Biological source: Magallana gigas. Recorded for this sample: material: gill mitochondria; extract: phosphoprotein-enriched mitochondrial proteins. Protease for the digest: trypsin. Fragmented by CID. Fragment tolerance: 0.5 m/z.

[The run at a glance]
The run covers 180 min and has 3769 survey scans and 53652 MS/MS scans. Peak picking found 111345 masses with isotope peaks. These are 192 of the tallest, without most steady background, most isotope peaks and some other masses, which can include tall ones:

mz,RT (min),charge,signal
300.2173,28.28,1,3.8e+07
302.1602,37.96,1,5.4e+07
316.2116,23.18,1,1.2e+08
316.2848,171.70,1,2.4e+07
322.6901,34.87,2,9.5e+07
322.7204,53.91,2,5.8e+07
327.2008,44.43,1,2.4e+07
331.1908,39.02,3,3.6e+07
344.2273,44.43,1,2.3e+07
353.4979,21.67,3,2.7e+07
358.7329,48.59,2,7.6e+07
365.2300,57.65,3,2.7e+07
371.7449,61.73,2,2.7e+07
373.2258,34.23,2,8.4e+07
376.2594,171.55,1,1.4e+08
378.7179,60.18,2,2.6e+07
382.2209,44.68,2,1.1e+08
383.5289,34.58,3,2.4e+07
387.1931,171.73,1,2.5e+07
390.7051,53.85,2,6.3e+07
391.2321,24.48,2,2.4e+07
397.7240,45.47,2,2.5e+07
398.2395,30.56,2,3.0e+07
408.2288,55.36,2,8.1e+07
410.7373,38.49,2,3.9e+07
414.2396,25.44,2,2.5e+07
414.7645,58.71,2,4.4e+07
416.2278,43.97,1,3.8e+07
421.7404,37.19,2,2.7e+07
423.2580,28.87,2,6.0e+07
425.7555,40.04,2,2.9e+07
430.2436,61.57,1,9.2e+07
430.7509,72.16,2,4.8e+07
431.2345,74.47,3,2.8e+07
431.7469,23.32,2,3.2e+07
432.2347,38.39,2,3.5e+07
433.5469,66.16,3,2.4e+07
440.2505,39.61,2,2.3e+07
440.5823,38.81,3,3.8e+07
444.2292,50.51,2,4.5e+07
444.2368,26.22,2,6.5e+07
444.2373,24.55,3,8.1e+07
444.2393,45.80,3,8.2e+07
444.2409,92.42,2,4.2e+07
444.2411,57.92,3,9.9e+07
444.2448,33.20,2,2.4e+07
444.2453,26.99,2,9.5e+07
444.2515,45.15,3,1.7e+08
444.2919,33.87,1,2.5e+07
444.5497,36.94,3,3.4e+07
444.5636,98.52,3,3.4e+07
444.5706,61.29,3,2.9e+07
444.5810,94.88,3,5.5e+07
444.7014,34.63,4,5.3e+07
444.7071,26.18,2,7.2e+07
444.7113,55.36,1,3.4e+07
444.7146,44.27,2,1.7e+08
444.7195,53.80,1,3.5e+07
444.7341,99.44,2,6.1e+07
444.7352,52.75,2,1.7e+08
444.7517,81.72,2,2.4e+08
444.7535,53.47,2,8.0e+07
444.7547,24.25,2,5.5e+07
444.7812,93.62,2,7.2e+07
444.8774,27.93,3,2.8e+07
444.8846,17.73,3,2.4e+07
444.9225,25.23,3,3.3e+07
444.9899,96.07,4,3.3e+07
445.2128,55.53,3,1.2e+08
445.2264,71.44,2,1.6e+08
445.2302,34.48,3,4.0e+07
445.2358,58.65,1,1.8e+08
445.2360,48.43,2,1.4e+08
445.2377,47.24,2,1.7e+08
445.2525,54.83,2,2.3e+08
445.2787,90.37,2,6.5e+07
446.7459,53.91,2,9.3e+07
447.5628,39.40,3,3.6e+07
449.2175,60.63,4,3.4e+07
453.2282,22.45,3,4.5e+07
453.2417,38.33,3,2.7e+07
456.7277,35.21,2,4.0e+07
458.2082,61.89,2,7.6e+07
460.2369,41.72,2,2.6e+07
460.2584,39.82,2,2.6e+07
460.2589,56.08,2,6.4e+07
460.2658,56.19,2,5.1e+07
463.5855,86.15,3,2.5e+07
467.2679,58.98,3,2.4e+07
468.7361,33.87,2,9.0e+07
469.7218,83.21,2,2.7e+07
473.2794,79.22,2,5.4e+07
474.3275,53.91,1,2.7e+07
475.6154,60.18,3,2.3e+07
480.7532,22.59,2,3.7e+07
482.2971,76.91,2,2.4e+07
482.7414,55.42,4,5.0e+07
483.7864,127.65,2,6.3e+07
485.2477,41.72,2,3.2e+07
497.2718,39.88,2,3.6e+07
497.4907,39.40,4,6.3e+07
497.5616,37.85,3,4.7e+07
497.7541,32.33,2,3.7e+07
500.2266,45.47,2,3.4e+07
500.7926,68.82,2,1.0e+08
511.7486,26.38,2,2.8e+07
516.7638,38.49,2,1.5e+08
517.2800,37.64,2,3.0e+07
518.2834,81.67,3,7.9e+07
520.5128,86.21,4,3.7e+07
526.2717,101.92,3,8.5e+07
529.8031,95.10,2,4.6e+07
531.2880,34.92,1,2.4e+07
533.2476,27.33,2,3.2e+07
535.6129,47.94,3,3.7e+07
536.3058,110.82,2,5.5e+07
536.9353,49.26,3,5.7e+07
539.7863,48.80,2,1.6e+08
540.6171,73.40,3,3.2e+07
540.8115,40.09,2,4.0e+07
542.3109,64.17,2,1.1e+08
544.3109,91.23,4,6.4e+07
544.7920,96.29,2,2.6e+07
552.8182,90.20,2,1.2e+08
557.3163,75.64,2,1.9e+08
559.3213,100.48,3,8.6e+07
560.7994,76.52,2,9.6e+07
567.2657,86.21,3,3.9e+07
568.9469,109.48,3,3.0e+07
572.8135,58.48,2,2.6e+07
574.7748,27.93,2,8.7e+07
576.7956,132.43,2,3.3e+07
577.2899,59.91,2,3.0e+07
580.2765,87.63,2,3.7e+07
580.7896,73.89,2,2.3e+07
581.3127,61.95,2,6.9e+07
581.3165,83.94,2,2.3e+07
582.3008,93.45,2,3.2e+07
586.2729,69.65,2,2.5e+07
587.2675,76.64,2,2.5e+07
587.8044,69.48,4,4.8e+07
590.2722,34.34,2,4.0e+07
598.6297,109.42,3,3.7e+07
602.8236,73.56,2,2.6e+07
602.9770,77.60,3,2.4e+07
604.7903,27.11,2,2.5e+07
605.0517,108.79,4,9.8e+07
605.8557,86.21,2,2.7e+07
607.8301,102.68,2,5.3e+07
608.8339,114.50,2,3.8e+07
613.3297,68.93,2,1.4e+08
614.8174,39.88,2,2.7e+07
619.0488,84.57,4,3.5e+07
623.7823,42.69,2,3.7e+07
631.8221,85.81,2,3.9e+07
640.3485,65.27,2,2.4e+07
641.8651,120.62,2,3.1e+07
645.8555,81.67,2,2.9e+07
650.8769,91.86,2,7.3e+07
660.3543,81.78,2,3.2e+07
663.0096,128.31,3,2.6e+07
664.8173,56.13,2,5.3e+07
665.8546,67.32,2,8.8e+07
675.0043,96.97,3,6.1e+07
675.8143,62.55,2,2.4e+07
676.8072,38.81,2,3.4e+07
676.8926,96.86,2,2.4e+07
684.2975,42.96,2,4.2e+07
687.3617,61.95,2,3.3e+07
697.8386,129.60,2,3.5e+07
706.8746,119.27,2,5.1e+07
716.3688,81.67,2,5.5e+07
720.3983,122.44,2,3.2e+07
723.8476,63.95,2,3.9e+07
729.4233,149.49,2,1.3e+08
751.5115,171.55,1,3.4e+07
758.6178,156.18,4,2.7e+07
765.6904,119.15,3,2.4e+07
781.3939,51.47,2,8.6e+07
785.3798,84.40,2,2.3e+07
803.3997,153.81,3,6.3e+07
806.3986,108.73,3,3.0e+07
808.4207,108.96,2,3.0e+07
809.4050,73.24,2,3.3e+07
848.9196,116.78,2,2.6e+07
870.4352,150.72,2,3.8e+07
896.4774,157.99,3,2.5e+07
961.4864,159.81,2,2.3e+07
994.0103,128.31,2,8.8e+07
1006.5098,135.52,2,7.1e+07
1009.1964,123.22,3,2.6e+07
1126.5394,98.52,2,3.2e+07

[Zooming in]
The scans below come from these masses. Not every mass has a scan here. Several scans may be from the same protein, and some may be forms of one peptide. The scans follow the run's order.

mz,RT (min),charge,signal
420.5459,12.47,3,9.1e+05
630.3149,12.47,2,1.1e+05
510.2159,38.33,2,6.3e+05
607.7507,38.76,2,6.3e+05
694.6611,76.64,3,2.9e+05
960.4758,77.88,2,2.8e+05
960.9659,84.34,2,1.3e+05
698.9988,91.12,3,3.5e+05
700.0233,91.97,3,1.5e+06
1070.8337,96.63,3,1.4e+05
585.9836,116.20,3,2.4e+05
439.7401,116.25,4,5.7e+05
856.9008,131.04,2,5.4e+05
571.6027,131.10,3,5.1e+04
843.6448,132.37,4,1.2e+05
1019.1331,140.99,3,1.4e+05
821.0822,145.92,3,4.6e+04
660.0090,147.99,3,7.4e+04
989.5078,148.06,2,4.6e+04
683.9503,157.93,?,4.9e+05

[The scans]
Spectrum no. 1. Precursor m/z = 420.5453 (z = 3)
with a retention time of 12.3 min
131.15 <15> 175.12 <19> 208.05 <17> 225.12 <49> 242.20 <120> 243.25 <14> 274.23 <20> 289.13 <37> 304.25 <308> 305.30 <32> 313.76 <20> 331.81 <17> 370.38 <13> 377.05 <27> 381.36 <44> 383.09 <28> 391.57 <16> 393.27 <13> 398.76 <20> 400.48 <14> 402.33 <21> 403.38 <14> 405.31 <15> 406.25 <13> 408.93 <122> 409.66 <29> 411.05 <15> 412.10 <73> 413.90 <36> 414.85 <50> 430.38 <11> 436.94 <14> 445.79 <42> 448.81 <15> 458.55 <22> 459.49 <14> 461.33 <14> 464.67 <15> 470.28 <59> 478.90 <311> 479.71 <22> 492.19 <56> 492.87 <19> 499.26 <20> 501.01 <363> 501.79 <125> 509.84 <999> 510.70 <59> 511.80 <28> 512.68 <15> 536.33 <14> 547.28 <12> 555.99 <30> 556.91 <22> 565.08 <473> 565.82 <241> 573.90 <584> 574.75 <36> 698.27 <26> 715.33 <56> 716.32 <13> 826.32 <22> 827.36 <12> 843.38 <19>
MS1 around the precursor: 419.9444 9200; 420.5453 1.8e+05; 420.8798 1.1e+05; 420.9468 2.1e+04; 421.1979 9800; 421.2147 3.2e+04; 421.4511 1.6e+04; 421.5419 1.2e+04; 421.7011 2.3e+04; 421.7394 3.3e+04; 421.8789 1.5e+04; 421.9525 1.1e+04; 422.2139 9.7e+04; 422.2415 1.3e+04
Identified fragments: 304.25 -> y2, 381.36 -> y6²⁺, 445.79 -> y7²⁺, 509.84 -> y8²⁺, 573.90 -> y9²⁺, 242.20 -> b2, 478.90 -> b8²⁺, 225.12 -> b2-NH3
Candidates, best first:
* IQQEVDKDER (0.99)

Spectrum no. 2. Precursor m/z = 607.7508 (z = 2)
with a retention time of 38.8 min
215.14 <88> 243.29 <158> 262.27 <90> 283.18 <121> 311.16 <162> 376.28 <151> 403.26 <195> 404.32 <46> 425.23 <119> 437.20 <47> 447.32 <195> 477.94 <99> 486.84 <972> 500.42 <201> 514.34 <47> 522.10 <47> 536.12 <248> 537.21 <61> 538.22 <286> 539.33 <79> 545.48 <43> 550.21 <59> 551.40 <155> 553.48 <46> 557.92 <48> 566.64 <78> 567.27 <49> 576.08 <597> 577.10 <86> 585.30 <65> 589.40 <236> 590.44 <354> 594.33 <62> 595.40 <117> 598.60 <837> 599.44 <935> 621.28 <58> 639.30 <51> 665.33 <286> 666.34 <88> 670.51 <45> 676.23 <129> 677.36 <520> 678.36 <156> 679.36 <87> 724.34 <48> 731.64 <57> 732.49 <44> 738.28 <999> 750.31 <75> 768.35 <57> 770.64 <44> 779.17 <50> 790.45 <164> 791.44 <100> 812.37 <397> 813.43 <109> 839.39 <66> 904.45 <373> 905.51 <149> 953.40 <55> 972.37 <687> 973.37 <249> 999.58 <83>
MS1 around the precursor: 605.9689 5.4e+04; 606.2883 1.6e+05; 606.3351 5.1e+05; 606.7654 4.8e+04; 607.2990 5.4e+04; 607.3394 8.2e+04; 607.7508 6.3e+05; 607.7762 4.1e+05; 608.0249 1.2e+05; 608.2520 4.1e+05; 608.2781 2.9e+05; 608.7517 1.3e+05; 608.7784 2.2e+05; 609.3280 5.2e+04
Identified fragments: 262.27 -> y2, 376.28 -> y3, 665.33 -> y5, 812.37 -> y6, 972.37 -> y7, 486.84 -> y7²⁺, 551.40 -> y8²⁺, 243.29 -> b2, 403.26 -> b3, 550.21 -> b4, 679.36 -> b5, 839.39 -> b6, 953.40 -> b7, 215.14 -> a2, 598.60 -> prec-H2O²⁺, 404.32 -> b3+i, 666.34 -> y5+i, 813.43 -> y6+i, 973.37 -> y7+i
Candidates, best first:
* IEC[Carbamidomethyl]FEC[Carbamidomethyl]NSR (0.99)

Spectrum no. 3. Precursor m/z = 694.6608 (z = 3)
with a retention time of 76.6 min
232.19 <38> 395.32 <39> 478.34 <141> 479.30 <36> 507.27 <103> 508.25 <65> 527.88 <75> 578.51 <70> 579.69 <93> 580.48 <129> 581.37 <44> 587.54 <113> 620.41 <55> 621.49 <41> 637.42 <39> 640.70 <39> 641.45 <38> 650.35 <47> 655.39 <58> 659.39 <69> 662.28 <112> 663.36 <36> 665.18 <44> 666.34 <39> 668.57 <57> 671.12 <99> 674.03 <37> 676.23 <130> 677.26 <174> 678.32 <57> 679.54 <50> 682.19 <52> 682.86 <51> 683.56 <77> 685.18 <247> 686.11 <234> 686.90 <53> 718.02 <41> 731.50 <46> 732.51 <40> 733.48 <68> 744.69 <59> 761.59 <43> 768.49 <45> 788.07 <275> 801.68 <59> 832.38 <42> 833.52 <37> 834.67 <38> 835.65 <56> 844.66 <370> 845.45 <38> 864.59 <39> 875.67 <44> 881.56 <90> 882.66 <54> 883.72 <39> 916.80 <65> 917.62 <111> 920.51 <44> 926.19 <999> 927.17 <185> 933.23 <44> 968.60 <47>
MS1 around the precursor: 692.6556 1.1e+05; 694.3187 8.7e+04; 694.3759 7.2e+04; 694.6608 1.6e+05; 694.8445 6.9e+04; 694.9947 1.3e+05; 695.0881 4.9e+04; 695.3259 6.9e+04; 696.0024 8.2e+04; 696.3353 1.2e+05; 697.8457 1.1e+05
Identified fragments: 662.28 -> y6, 920.51 -> y8, 788.07 -> y14²⁺, 844.66 -> y15²⁺, 926.19 -> y16²⁺, 671.12 -> y17³⁺, 968.60 -> b17²⁺, 663.36 -> y6+i
Candidates, best first:
* AC[Carbamidomethyl]YLSDNPLKEETVEGEK (0.99)

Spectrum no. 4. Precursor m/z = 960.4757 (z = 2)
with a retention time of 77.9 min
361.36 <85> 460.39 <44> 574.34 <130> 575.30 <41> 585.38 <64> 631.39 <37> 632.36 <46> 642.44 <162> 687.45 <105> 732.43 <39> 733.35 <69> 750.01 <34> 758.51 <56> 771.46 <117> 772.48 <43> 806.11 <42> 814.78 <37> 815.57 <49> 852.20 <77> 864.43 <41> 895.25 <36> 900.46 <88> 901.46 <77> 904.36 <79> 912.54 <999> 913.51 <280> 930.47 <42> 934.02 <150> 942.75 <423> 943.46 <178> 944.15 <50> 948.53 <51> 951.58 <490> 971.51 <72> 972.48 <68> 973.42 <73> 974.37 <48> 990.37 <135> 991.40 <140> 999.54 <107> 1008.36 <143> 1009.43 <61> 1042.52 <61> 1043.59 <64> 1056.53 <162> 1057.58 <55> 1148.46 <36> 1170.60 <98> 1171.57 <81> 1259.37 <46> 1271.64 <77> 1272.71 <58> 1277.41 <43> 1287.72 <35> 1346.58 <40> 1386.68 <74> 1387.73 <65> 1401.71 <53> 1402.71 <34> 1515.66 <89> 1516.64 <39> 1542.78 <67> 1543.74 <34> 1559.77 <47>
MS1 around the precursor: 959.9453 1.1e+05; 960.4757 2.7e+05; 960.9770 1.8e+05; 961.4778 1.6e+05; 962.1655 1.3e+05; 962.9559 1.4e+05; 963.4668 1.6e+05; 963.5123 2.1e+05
Identified fragments: 361.36 -> y3, 460.39 -> y4, 574.34 -> y5, 687.45 -> y6, 758.51 -> y7, 815.57 -> y8, 912.54 -> y9, 999.54 -> y10, 1056.53 -> y11, 1170.60 -> y12, 1271.64 -> y13, 1386.68 -> y14, 1515.66 -> y15, 864.43 -> b7, 1008.36 -> b9, 1346.58 -> b13, 1559.77 -> b15, 631.39 -> b5-H2O, 632.36 -> b5-NH3, 732.43 -> b6-H2O, 733.35 -> b6-NH3, 904.36 -> b8-NH3, 990.37 -> b9-H2O, 991.40 -> b9-NH3, 1542.78 -> b15-NH3, 951.58 -> prec-H2O²⁺, 575.30 -> y5+i, 913.51 -> y9+i, 1009.43 -> b9+i, 1057.58 -> y11+i, 1171.57 -> y12+i, 1272.71 -> y13+i, 1387.73 -> y14+i, 1516.64 -> y15+i, 1543.74 -> b15-NH3+i
Candidates, best first:
* QYIEDTNGSPGALNVSVR (0.99)

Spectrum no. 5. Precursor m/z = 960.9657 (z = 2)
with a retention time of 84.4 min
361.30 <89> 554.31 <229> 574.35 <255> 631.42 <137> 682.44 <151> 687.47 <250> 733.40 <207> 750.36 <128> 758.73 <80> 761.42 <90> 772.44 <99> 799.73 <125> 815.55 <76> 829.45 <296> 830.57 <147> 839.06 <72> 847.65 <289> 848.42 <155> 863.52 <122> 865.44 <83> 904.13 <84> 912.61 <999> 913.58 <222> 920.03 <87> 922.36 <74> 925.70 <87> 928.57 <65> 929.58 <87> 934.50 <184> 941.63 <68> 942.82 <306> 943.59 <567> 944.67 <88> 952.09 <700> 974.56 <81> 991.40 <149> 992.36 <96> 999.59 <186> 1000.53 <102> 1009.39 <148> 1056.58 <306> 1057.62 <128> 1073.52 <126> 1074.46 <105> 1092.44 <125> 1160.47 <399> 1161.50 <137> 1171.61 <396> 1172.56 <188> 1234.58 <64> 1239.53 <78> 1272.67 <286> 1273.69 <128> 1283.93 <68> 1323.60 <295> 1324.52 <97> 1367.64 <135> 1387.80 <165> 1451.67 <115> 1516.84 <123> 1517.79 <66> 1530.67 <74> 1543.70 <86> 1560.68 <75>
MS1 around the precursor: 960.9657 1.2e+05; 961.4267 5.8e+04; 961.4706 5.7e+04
Compared with scan 4, the neutral mass is about 0.98 Da heavier. The peaks in common include scan 4's y3, y5, y6, y8, y9, y10 and y11.
Identified fragments: 361.30 -> y3, 574.35 -> y5, 687.47 -> y6, 815.55 -> y8, 912.61 -> y9, 999.59 -> y10, 1056.58 -> y11, 1171.61 -> y12, 1272.67 -> y13, 1387.80 -> y14, 1516.84 -> y15, 750.36 -> b6, 865.44 -> b7, 922.36 -> b8, 1009.39 -> b9, 1234.58 -> b12, 1560.68 -> b15, 631.42 -> b5-H2O, 733.40 -> b6-NH3, 991.40 -> b9-H2O, 1543.70 -> b15-NH3, 952.09 -> prec-H2O²⁺, 913.58 -> y9+i, 1000.53 -> y10+i, 1057.62 -> y11+i, 1172.56 -> y12+i, 1273.69 -> y13+i, 1517.79 -> y15+i
Candidates, best first:
* QYIEDTN[Deamidated]GSPGALNVSVR (0.99)

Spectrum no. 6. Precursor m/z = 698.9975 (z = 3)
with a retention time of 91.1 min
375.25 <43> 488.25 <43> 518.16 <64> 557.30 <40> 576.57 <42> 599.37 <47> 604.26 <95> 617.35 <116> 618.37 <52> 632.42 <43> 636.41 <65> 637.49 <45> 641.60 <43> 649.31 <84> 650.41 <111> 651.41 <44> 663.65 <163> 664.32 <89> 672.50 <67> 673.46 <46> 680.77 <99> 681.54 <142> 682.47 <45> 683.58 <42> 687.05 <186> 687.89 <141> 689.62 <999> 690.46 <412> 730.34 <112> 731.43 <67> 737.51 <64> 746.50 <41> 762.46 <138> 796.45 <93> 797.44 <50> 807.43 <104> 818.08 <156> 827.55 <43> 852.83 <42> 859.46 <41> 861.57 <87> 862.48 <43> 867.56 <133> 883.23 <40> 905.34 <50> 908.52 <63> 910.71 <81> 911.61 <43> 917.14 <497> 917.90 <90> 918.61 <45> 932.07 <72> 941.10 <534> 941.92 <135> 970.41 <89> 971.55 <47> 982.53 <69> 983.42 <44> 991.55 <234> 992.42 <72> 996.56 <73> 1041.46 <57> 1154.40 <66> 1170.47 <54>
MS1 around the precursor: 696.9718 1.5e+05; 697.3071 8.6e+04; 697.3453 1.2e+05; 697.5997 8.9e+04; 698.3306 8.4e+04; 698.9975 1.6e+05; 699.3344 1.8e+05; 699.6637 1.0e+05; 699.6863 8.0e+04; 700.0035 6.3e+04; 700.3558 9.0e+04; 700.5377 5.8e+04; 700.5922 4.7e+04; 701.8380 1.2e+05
Identified fragments: 636.41 -> y6, 796.45 -> y7, 762.46 -> y13²⁺, 941.10 -> y16²⁺, 991.55 -> y17²⁺, 557.30 -> b9²⁺, 1170.47 -> b10, 650.41 -> b11²⁺, 730.34 -> b12²⁺, 861.57 -> b14²⁺, 818.08 -> y14-H2O²⁺, 797.44 -> y7+i
Candidates, best first:
* ITDLEHFQEGEC[Carbamidomethyl]YVVAGK (0.99)

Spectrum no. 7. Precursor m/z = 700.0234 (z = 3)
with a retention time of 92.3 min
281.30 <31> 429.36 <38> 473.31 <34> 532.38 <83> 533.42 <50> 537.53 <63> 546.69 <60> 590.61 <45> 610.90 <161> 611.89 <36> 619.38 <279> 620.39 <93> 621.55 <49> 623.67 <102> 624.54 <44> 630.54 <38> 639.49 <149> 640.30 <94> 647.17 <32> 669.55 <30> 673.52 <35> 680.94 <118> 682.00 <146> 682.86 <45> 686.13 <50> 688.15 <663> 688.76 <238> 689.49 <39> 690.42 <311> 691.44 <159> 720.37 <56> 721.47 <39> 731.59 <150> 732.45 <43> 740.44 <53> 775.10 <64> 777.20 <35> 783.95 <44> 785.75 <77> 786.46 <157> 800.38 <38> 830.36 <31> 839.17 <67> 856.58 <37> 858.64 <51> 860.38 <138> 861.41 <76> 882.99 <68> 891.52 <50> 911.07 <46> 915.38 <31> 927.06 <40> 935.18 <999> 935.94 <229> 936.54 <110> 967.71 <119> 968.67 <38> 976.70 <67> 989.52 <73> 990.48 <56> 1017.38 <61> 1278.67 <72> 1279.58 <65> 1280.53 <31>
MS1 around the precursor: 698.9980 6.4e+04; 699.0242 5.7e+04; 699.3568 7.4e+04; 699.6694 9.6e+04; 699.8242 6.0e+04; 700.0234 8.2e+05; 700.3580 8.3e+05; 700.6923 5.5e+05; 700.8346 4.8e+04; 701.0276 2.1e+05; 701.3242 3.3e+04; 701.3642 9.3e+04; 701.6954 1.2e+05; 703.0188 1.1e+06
Identified fragments: 532.38 -> y5, 619.38 -> y6, 690.42 -> y7, 860.38 -> y9, 989.52 -> y10, 680.94 -> y13²⁺, 935.18 -> y18²⁺, 623.67 -> y18³⁺, 740.44 -> b14²⁺, 783.95 -> b15²⁺, 891.52 -> b17²⁺, 720.37 -> b7-H2O, 610.90 -> b11-H2O²⁺, 639.49 -> b12-H2O²⁺, 731.59 -> b14-H2O²⁺, 967.71 -> b19-H2O²⁺, 620.39 -> y6+i, 691.44 -> y7+i, 861.41 -> y9+i, 990.48 -> y10+i
Candidates, best first:
* QTPSNPIHSFEGLASQSGIK (0.99)

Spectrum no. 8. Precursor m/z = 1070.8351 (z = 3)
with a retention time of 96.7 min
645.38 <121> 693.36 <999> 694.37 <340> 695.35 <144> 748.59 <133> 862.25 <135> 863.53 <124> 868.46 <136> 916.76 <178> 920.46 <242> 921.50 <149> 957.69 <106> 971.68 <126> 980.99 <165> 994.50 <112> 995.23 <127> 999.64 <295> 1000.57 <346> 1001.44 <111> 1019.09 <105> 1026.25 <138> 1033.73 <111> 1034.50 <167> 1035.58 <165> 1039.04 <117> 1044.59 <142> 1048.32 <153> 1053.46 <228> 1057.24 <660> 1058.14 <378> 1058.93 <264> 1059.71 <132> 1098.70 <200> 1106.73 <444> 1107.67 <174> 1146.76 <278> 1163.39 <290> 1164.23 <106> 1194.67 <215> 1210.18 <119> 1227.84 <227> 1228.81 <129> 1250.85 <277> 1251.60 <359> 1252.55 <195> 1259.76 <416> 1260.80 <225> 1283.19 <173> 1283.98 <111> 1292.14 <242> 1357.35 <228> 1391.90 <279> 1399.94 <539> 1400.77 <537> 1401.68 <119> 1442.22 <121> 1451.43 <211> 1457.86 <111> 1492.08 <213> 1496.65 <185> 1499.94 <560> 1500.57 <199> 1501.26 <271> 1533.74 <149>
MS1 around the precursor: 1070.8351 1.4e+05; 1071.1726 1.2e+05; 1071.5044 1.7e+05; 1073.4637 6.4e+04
Identified fragments: 693.36 -> y6, 863.53 -> y8, 920.46 -> y9, 1034.50 -> y10, 1194.67 -> y11, 1251.60 -> y12, 748.59 -> y14²⁺, 862.25 -> y16²⁺, 1057.24 -> y19²⁺, 1106.73 -> y20²⁺, 1163.39 -> y21²⁺, 1227.84 -> y22²⁺, 1399.94 -> y25²⁺, 1499.94 -> y27²⁺, 1098.70 -> b10, 1259.76 -> b23²⁺, 1451.43 -> b27²⁺, 868.46 -> b8-H2O, 1442.22 -> b27-H2O²⁺, 999.64 -> y18²⁺ or b9, 694.37 -> y6+i, 921.50 -> y9+i, 1252.55 -> y12+i
Candidates, best first:
* LVSLSEQELVDC[Carbamidomethyl]DKVDEGC[Carbamidomethyl]NGGLPSQAYK (0.99)

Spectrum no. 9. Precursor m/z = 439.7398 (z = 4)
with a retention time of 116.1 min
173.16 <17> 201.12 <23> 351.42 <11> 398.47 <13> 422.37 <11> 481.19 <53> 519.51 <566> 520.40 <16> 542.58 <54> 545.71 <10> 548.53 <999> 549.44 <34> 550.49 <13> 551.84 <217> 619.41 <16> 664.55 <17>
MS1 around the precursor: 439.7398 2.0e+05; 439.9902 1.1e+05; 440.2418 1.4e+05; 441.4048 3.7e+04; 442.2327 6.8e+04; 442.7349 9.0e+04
Identified fragments: 481.19 -> y12³⁺, 548.53 -> y14³⁺, 201.12 -> b2, 519.51 -> y13³⁺ or b9-H2O²⁺
Candidates, best first:
* LSDLLDRLEHGVNFK (0.99)

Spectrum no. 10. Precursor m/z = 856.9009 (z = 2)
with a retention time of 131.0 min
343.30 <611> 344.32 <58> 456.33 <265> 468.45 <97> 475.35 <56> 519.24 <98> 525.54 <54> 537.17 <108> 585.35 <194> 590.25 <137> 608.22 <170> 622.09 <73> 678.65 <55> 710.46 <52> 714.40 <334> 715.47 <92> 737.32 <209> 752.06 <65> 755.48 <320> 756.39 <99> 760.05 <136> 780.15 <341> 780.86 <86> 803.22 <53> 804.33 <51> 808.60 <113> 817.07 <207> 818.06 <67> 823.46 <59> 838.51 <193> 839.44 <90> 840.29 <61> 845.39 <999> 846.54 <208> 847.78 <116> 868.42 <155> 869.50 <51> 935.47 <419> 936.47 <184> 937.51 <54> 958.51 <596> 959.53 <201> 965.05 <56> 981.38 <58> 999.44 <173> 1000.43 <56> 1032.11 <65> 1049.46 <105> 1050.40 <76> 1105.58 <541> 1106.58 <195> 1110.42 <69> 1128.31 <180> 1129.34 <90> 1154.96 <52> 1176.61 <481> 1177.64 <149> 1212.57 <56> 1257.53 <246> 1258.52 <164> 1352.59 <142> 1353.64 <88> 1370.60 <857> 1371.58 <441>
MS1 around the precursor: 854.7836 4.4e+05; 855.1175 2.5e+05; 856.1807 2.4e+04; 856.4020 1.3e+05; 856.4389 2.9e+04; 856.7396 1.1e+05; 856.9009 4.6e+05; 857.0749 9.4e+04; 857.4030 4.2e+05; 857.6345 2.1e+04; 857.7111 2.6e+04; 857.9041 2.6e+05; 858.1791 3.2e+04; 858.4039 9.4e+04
Identified fragments: 343.30 -> y3, 456.33 -> y4, 585.35 -> y5, 714.40 -> y6, 845.39 -> y7, 958.51 -> y8, 1105.58 -> y9, 1176.61 -> y10, 537.17 -> b6, 608.22 -> b7, 868.42 -> b9, 999.44 -> b10, 1257.53 -> b12, 1370.60 -> b13, 519.24 -> b6-H2O, 590.25 -> b7-H2O, 737.32 -> b8-H2O, 981.38 -> b10-H2O, 1110.42 -> b11-H2O, 1352.59 -> b13-H2O, 715.47 -> y6+i, 846.54 -> y7+i, 869.50 -> b9+i, 959.53 -> y8+i, 1000.43 -> b10+i, 1106.58 -> y9+i, 1177.64 -> y10+i, 1258.52 -> b12+i, 1353.64 -> b13-H2O+i, 1371.58 -> b13+i
Candidates, best first:
* DSGGGYAFIMEEIPAR (0.99)

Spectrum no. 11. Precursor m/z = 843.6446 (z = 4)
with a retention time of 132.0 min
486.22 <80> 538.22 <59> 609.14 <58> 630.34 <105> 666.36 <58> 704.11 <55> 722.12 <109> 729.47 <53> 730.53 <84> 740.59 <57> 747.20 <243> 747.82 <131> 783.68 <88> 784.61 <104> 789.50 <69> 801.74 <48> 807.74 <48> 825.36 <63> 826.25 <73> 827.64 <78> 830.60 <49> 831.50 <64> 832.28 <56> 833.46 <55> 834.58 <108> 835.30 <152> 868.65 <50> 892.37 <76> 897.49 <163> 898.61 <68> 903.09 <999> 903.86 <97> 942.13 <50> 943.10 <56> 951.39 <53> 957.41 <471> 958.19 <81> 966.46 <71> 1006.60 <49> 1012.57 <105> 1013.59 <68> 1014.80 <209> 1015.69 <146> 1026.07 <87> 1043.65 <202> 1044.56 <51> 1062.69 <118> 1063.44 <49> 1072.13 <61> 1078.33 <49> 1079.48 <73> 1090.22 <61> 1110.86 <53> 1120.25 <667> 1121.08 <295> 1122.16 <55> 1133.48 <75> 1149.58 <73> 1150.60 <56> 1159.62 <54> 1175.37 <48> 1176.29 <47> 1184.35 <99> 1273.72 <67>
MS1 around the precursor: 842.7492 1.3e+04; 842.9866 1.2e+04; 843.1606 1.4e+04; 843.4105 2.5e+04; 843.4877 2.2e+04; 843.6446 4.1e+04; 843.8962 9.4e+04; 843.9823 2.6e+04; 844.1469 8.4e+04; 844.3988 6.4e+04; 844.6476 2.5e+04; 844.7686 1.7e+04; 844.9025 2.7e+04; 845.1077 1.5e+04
Identified fragments: 1120.25 -> y19²⁺, 747.20 -> y19³⁺, 1184.35 -> y20²⁺, 903.09 -> y23³⁺, 957.41 -> y24³⁺, 1043.65 -> y27³⁺, 666.36 -> b6, 892.37 -> b8, 1133.48 -> b10, 1014.80 -> y26³⁺ or y17²⁺, 1062.69 -> y28³⁺ or y18-H2O²⁺
Candidates, best first:
* WGSGDYPEIQPIGEDLKSEYEVWDDKSTK (0.90)

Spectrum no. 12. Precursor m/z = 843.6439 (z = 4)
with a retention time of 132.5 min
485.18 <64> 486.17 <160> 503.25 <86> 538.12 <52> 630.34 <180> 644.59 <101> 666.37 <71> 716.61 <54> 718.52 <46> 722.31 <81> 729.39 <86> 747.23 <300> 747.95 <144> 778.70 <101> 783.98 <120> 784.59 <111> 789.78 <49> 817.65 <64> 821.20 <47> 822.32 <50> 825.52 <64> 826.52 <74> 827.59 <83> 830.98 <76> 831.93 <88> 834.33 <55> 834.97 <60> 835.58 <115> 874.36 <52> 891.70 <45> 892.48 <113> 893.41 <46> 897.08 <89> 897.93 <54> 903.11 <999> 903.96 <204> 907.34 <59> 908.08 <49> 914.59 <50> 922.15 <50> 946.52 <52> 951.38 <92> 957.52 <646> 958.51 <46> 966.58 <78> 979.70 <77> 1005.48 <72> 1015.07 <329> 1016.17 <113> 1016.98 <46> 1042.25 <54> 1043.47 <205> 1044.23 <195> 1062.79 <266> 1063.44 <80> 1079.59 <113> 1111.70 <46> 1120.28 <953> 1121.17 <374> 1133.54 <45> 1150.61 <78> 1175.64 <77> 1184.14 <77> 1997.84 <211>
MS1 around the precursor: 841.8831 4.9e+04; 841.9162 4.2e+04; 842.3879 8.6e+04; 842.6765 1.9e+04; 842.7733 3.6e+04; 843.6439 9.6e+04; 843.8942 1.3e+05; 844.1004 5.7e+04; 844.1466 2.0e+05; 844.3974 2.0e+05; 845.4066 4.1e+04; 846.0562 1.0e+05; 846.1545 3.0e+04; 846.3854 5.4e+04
The same precursor as scan 11. Recurring here: scan 11's b6, b8, b10, y19²⁺, y19³⁺, y20²⁺, y23³⁺ and y24³⁺.
Identified fragments: 922.15 -> y15²⁺, 1015.07 -> y17²⁺, 1120.28 -> y19²⁺, 747.23 -> y19³⁺, 1184.14 -> y20²⁺, 789.78 -> y20³⁺, 827.59 -> y21³⁺, 903.11 -> y23³⁺, 957.52 -> y24³⁺, 503.25 -> b5, 666.37 -> b6, 892.48 -> b8, 1005.48 -> b9, 1133.54 -> b10, 783.98 -> y20-H2O³⁺, 951.38 -> y24-H2O³⁺, 485.18 -> b5-H2O, 486.17 -> b5-NH3, 874.36 -> b8-H2O, 1043.47 -> y27³⁺ or b19-NH3²⁺, 1062.79 -> y28³⁺ or y18-H2O²⁺, 893.41 -> b8+i
Candidates, best first:
* WGSGDYPEIQPIGEDLKSEYEVWDDKSTK (0.90)

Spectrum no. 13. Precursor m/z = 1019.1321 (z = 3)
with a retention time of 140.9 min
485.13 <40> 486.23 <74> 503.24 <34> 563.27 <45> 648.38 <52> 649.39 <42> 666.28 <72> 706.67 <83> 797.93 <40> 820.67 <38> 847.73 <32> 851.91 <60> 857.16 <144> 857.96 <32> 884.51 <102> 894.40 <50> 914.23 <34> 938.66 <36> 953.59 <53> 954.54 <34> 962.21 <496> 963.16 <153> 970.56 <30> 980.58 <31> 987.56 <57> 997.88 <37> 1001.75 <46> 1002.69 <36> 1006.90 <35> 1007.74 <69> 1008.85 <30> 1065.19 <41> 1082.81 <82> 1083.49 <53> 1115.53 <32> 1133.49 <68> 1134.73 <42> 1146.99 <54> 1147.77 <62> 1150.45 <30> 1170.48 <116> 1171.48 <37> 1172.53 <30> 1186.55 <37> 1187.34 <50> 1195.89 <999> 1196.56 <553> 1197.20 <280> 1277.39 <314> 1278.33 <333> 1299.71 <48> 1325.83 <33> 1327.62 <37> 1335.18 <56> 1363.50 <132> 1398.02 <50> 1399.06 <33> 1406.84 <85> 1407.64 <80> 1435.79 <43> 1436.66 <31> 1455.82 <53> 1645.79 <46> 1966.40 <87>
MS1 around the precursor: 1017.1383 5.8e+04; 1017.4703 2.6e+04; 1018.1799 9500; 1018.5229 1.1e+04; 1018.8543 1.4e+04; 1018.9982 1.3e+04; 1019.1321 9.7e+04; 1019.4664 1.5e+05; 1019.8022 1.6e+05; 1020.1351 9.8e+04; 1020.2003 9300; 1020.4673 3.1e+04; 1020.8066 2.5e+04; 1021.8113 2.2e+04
Compared with scan 12, the neutral mass is about 316.17 Da lighter. The peaks in common include scan 12's b5, b6 and b10. Moved by the same mass, divided by the ion's charge: that scan's y17²⁺ to 857.16 (y14²⁺ here), y19²⁺ to 962.21 (y16²⁺ here), y24³⁺ to 851.91 (y21³⁺ here).
Identified fragments: 563.27 -> y4, 1083.49 -> y8, 1170.48 -> y9, 706.67 -> y11²⁺, 857.16 -> y14²⁺, 962.21 -> y16²⁺, 1082.81 -> y18²⁺, 1146.99 -> y19²⁺, 1195.89 -> y20²⁺, 1277.39 -> y21²⁺, 851.91 -> y21³⁺, 1363.50 -> y23²⁺, 1406.84 -> y24²⁺, 503.24 -> b5, 666.28 -> b6, 1133.49 -> b10, 1197.20 -> b21²⁺, 485.13 -> b5-H2O, 648.38 -> b6-H2O, 1115.53 -> b10-H2O, 884.51 -> y22-H2O³⁺ or y22-NH3³⁺, 1171.48 -> y9+i
Candidates, best first:
* WGSGDYPEIQPIGEDLKSEYEVWDDK (0.99)

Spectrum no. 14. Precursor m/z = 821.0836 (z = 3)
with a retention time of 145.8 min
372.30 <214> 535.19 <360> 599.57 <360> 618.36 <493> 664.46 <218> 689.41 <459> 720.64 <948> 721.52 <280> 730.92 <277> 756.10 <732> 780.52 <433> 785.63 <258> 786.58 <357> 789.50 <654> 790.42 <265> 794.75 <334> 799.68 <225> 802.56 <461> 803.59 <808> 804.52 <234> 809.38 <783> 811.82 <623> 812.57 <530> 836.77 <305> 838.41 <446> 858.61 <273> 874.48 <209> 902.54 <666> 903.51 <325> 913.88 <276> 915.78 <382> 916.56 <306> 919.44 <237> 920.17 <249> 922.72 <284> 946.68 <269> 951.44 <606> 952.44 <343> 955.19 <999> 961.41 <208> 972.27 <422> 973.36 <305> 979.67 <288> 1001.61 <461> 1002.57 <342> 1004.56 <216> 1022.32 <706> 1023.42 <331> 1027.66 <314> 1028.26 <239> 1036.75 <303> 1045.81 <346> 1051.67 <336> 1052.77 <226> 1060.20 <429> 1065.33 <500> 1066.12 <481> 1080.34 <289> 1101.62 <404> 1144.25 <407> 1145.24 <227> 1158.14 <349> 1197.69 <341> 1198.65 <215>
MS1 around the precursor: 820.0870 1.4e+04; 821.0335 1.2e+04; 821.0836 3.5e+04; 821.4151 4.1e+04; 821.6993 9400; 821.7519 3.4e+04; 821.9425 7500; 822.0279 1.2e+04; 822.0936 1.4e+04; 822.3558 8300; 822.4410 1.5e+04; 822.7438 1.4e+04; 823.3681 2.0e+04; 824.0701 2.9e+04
Identified fragments: 789.50 -> y8, 902.54 -> y9, 1001.61 -> y10, 1197.69 -> y12, 599.57 -> y12²⁺, 720.64 -> y14²⁺, 756.10 -> y15²⁺, 812.57 -> y16²⁺, 919.44 -> y18²⁺, 955.19 -> y19²⁺, 1036.75 -> y20²⁺, 1080.34 -> y21²⁺, 838.41 -> b7, 951.44 -> b8, 730.92 -> b13²⁺, 780.52 -> b14²⁺, 1101.62 -> b21²⁺, 1158.14 -> b22²⁺, 535.19 -> b4-H2O, 1004.56 -> b9-H2O, 790.42 -> y8+i, 903.51 -> y9+i, 952.44 -> b8+i, 1002.57 -> y10+i, 1198.65 -> y12+i
Candidates, best first:
* [Acetyl]-MESYADVIANQPVVIDNGSGVIK (0.99)

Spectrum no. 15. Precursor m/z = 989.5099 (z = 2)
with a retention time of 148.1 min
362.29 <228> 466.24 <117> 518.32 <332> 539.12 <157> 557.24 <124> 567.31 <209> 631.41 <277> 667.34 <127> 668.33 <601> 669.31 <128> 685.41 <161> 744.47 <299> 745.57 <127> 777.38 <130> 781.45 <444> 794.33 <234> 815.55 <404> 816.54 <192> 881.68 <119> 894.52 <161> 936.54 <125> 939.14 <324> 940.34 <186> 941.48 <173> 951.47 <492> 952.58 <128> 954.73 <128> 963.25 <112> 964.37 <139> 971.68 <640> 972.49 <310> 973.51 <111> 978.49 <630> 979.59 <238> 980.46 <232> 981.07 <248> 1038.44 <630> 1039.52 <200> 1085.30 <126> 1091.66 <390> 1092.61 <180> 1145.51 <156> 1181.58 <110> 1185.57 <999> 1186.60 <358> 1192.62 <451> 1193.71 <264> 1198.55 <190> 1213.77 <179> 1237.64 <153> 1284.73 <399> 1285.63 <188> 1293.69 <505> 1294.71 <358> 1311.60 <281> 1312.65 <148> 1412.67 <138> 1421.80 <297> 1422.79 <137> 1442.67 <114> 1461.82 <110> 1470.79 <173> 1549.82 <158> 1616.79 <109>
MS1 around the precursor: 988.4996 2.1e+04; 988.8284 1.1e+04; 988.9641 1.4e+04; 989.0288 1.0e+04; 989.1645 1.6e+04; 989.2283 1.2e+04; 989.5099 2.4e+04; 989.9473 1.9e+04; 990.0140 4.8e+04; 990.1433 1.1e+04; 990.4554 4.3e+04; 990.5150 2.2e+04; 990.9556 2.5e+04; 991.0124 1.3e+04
Identified fragments: 362.29 -> y4, 518.32 -> y6, 631.41 -> y7, 744.47 -> y8, 815.55 -> y9, 978.49 -> y10, 1091.66 -> y11, 1192.62 -> y12, 1293.69 -> y13, 1421.80 -> y14, 1549.82 -> y16, 939.14 -> y19²⁺, 557.24 -> b6, 685.41 -> b7, 1616.79 -> b16, 539.12 -> b6-H2O, 667.34 -> b7-H2O, 668.33 -> b7-NH3, 1145.51 -> b11-H2O, 1442.67 -> b14-H2O, 669.31 -> b7-NH3+i, 745.57 -> y8+i, 816.54 -> y9+i, 979.59 -> y10+i, 1092.61 -> y11+i, 1193.71 -> y12+i, 1294.71 -> y13+i, 1422.79 -> y14+i
Candidates, best first:
* TPDDGAQTTLYALLGVSAGK (0.99)

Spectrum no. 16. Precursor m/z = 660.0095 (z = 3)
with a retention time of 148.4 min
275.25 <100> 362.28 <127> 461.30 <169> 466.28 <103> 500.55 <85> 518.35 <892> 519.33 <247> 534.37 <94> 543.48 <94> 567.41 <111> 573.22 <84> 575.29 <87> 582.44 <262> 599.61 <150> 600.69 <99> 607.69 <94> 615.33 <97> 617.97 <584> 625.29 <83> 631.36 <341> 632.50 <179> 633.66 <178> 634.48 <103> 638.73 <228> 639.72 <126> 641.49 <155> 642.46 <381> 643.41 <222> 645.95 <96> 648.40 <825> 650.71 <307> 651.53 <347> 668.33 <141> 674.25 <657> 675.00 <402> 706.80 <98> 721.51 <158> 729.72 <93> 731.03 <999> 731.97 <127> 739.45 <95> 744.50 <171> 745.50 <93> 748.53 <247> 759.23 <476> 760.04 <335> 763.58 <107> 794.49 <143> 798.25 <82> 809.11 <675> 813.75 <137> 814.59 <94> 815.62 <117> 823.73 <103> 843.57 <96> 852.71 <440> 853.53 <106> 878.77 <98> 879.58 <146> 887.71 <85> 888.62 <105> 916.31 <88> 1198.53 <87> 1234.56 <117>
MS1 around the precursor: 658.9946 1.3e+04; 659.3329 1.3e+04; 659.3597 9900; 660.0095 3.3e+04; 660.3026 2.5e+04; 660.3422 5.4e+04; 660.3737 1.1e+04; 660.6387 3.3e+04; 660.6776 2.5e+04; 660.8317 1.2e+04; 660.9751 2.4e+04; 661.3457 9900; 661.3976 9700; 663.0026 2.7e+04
Same neutral mass as scan 15, at another charge and at about the same time. Shared peaks include scan 15's y4, y6, y7, y8 and y9.
Identified fragments: 275.25 -> y3, 362.28 -> y4, 461.30 -> y5, 518.35 -> y6, 631.36 -> y7, 744.50 -> y8, 815.62 -> y9, 582.44 -> b11²⁺, 1234.56 -> b12, 617.97 -> b12²⁺, 674.25 -> b13²⁺, 731.03 -> b14²⁺, 759.23 -> b15²⁺, 809.11 -> b16²⁺, 852.71 -> b17²⁺, 668.33 -> b7-NH3, 843.57 -> b17-H2O²⁺, 519.33 -> y6+i, 632.50 -> y7+i, 745.50 -> y8+i
Candidates, best first:
* TPDDGAQTTLYALLGVSAGK (0.90)

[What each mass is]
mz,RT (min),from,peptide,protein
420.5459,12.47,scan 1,IQQEVDKDER,Protein quiver (A0A8W8J7X5)
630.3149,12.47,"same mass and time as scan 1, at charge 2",IQQEVDKDER,Protein quiver (A0A8W8J7X5)
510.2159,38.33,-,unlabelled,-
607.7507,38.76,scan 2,IEC[Carbamidomethyl]FEC[Carbamidomethyl]NSR,Protein quiver (A0A8W8J7X5)
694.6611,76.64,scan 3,AC[Carbamidomethyl]YLSDNPLKEETVEGEK,Alpha-centractin (K1Q811)
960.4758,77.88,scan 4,QYIEDTNGSPGALNVSVR,N-terminal EF-hand calcium-binding protein 1 (K1R0F1)
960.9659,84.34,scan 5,QYIEDTN[Deamidated]GSPGALNVSVR,N-terminal EF-hand calcium-binding protein 1 (K1R0F1)
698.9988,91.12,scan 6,ITDLEHFQEGEC[Carbamidomethyl]YVVAGK,Doublecortin domain-containing protein (A0A8W8N8K8)
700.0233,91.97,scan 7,QTPSNPIHSFEGLASQSGIK,Uncharacterized protein (A0A8W8IL47)
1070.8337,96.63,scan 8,LVSLSEQELVDC[Carbamidomethyl]DKVDEGC[Carbamidomethyl]NGGLPSQAYK,Cathepsin F (A0A8W8HQB4)
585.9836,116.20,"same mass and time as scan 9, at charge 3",LSDLLDRLEHGVNFK,N-terminal EF-hand calcium-binding protein 1 (K1R0F1)
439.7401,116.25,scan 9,LSDLLDRLEHGVNFK,N-terminal EF-hand calcium-binding protein 1 (K1R0F1)
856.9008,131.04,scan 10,DSGGGYAFIMEEIPAR,Uncharacterized protein (A0A8W8IL47)
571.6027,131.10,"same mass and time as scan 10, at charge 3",DSGGGYAFIMEEIPAR,Uncharacterized protein (A0A8W8IL47)
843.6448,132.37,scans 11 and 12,WGSGDYPEIQPIGEDLKSEYEVWDDKSTK,"NADH dehydrogenase [ubiquinone] 1 beta subcomplex subunit 8, mitochondrial (A0A8W8MIZ3)"
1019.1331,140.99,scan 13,WGSGDYPEIQPIGEDLKSEYEVWDDK,"NADH dehydrogenase [ubiquinone] 1 beta subcomplex subunit 8, mitochondrial (A0A8W8MIZ3)"
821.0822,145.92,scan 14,[Acetyl]-MESYADVIANQPVVIDNGSGVIK,Alpha-centractin (K1Q811)
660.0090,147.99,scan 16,TPDDGAQTTLYALLGVSAGK,Retinol dehydrogenase 14 (A0A8W8ID04)
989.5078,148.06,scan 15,TPDDGAQTTLYALLGVSAGK,Retinol dehydrogenase 14 (A0A8W8ID04)
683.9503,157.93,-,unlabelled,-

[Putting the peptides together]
- Scans 1 and 2: 2 peptides of Protein quiver (A0A8W8J7X5, Magallana gigas). These scans cover residues 31-39 and 76-85 of its 147 residues.
- Scans 3 and 14: 2 peptides of Alpha-centractin (CGI_10012333, K1Q811, Magallana gigas). These scans cover residues 1-23 and 222-239 of its 377 residues.
- Scans 4, 5 and 9: 2 peptides of N-terminal EF-hand calcium-binding protein 1 (CGI_10010064, K1R0F1, Magallana gigas). These scans cover residues 169-183 and 221-238 of its 301 residues.
- Scans 7 and 10: 2 peptides of Uncharacterized protein (A0A8W8IL47, Magallana gigas). These scans cover residues 248-267 and 315-330 of its 480 residues.
- Scans 11, 12 and 13: 2 peptides of NADH dehydrogenase [ubiquinone] 1 beta subcomplex subunit 8, mitochondrial (A0A8W8MIZ3, Magallana gigas). These scans cover residues 74-102 of its 201 residues.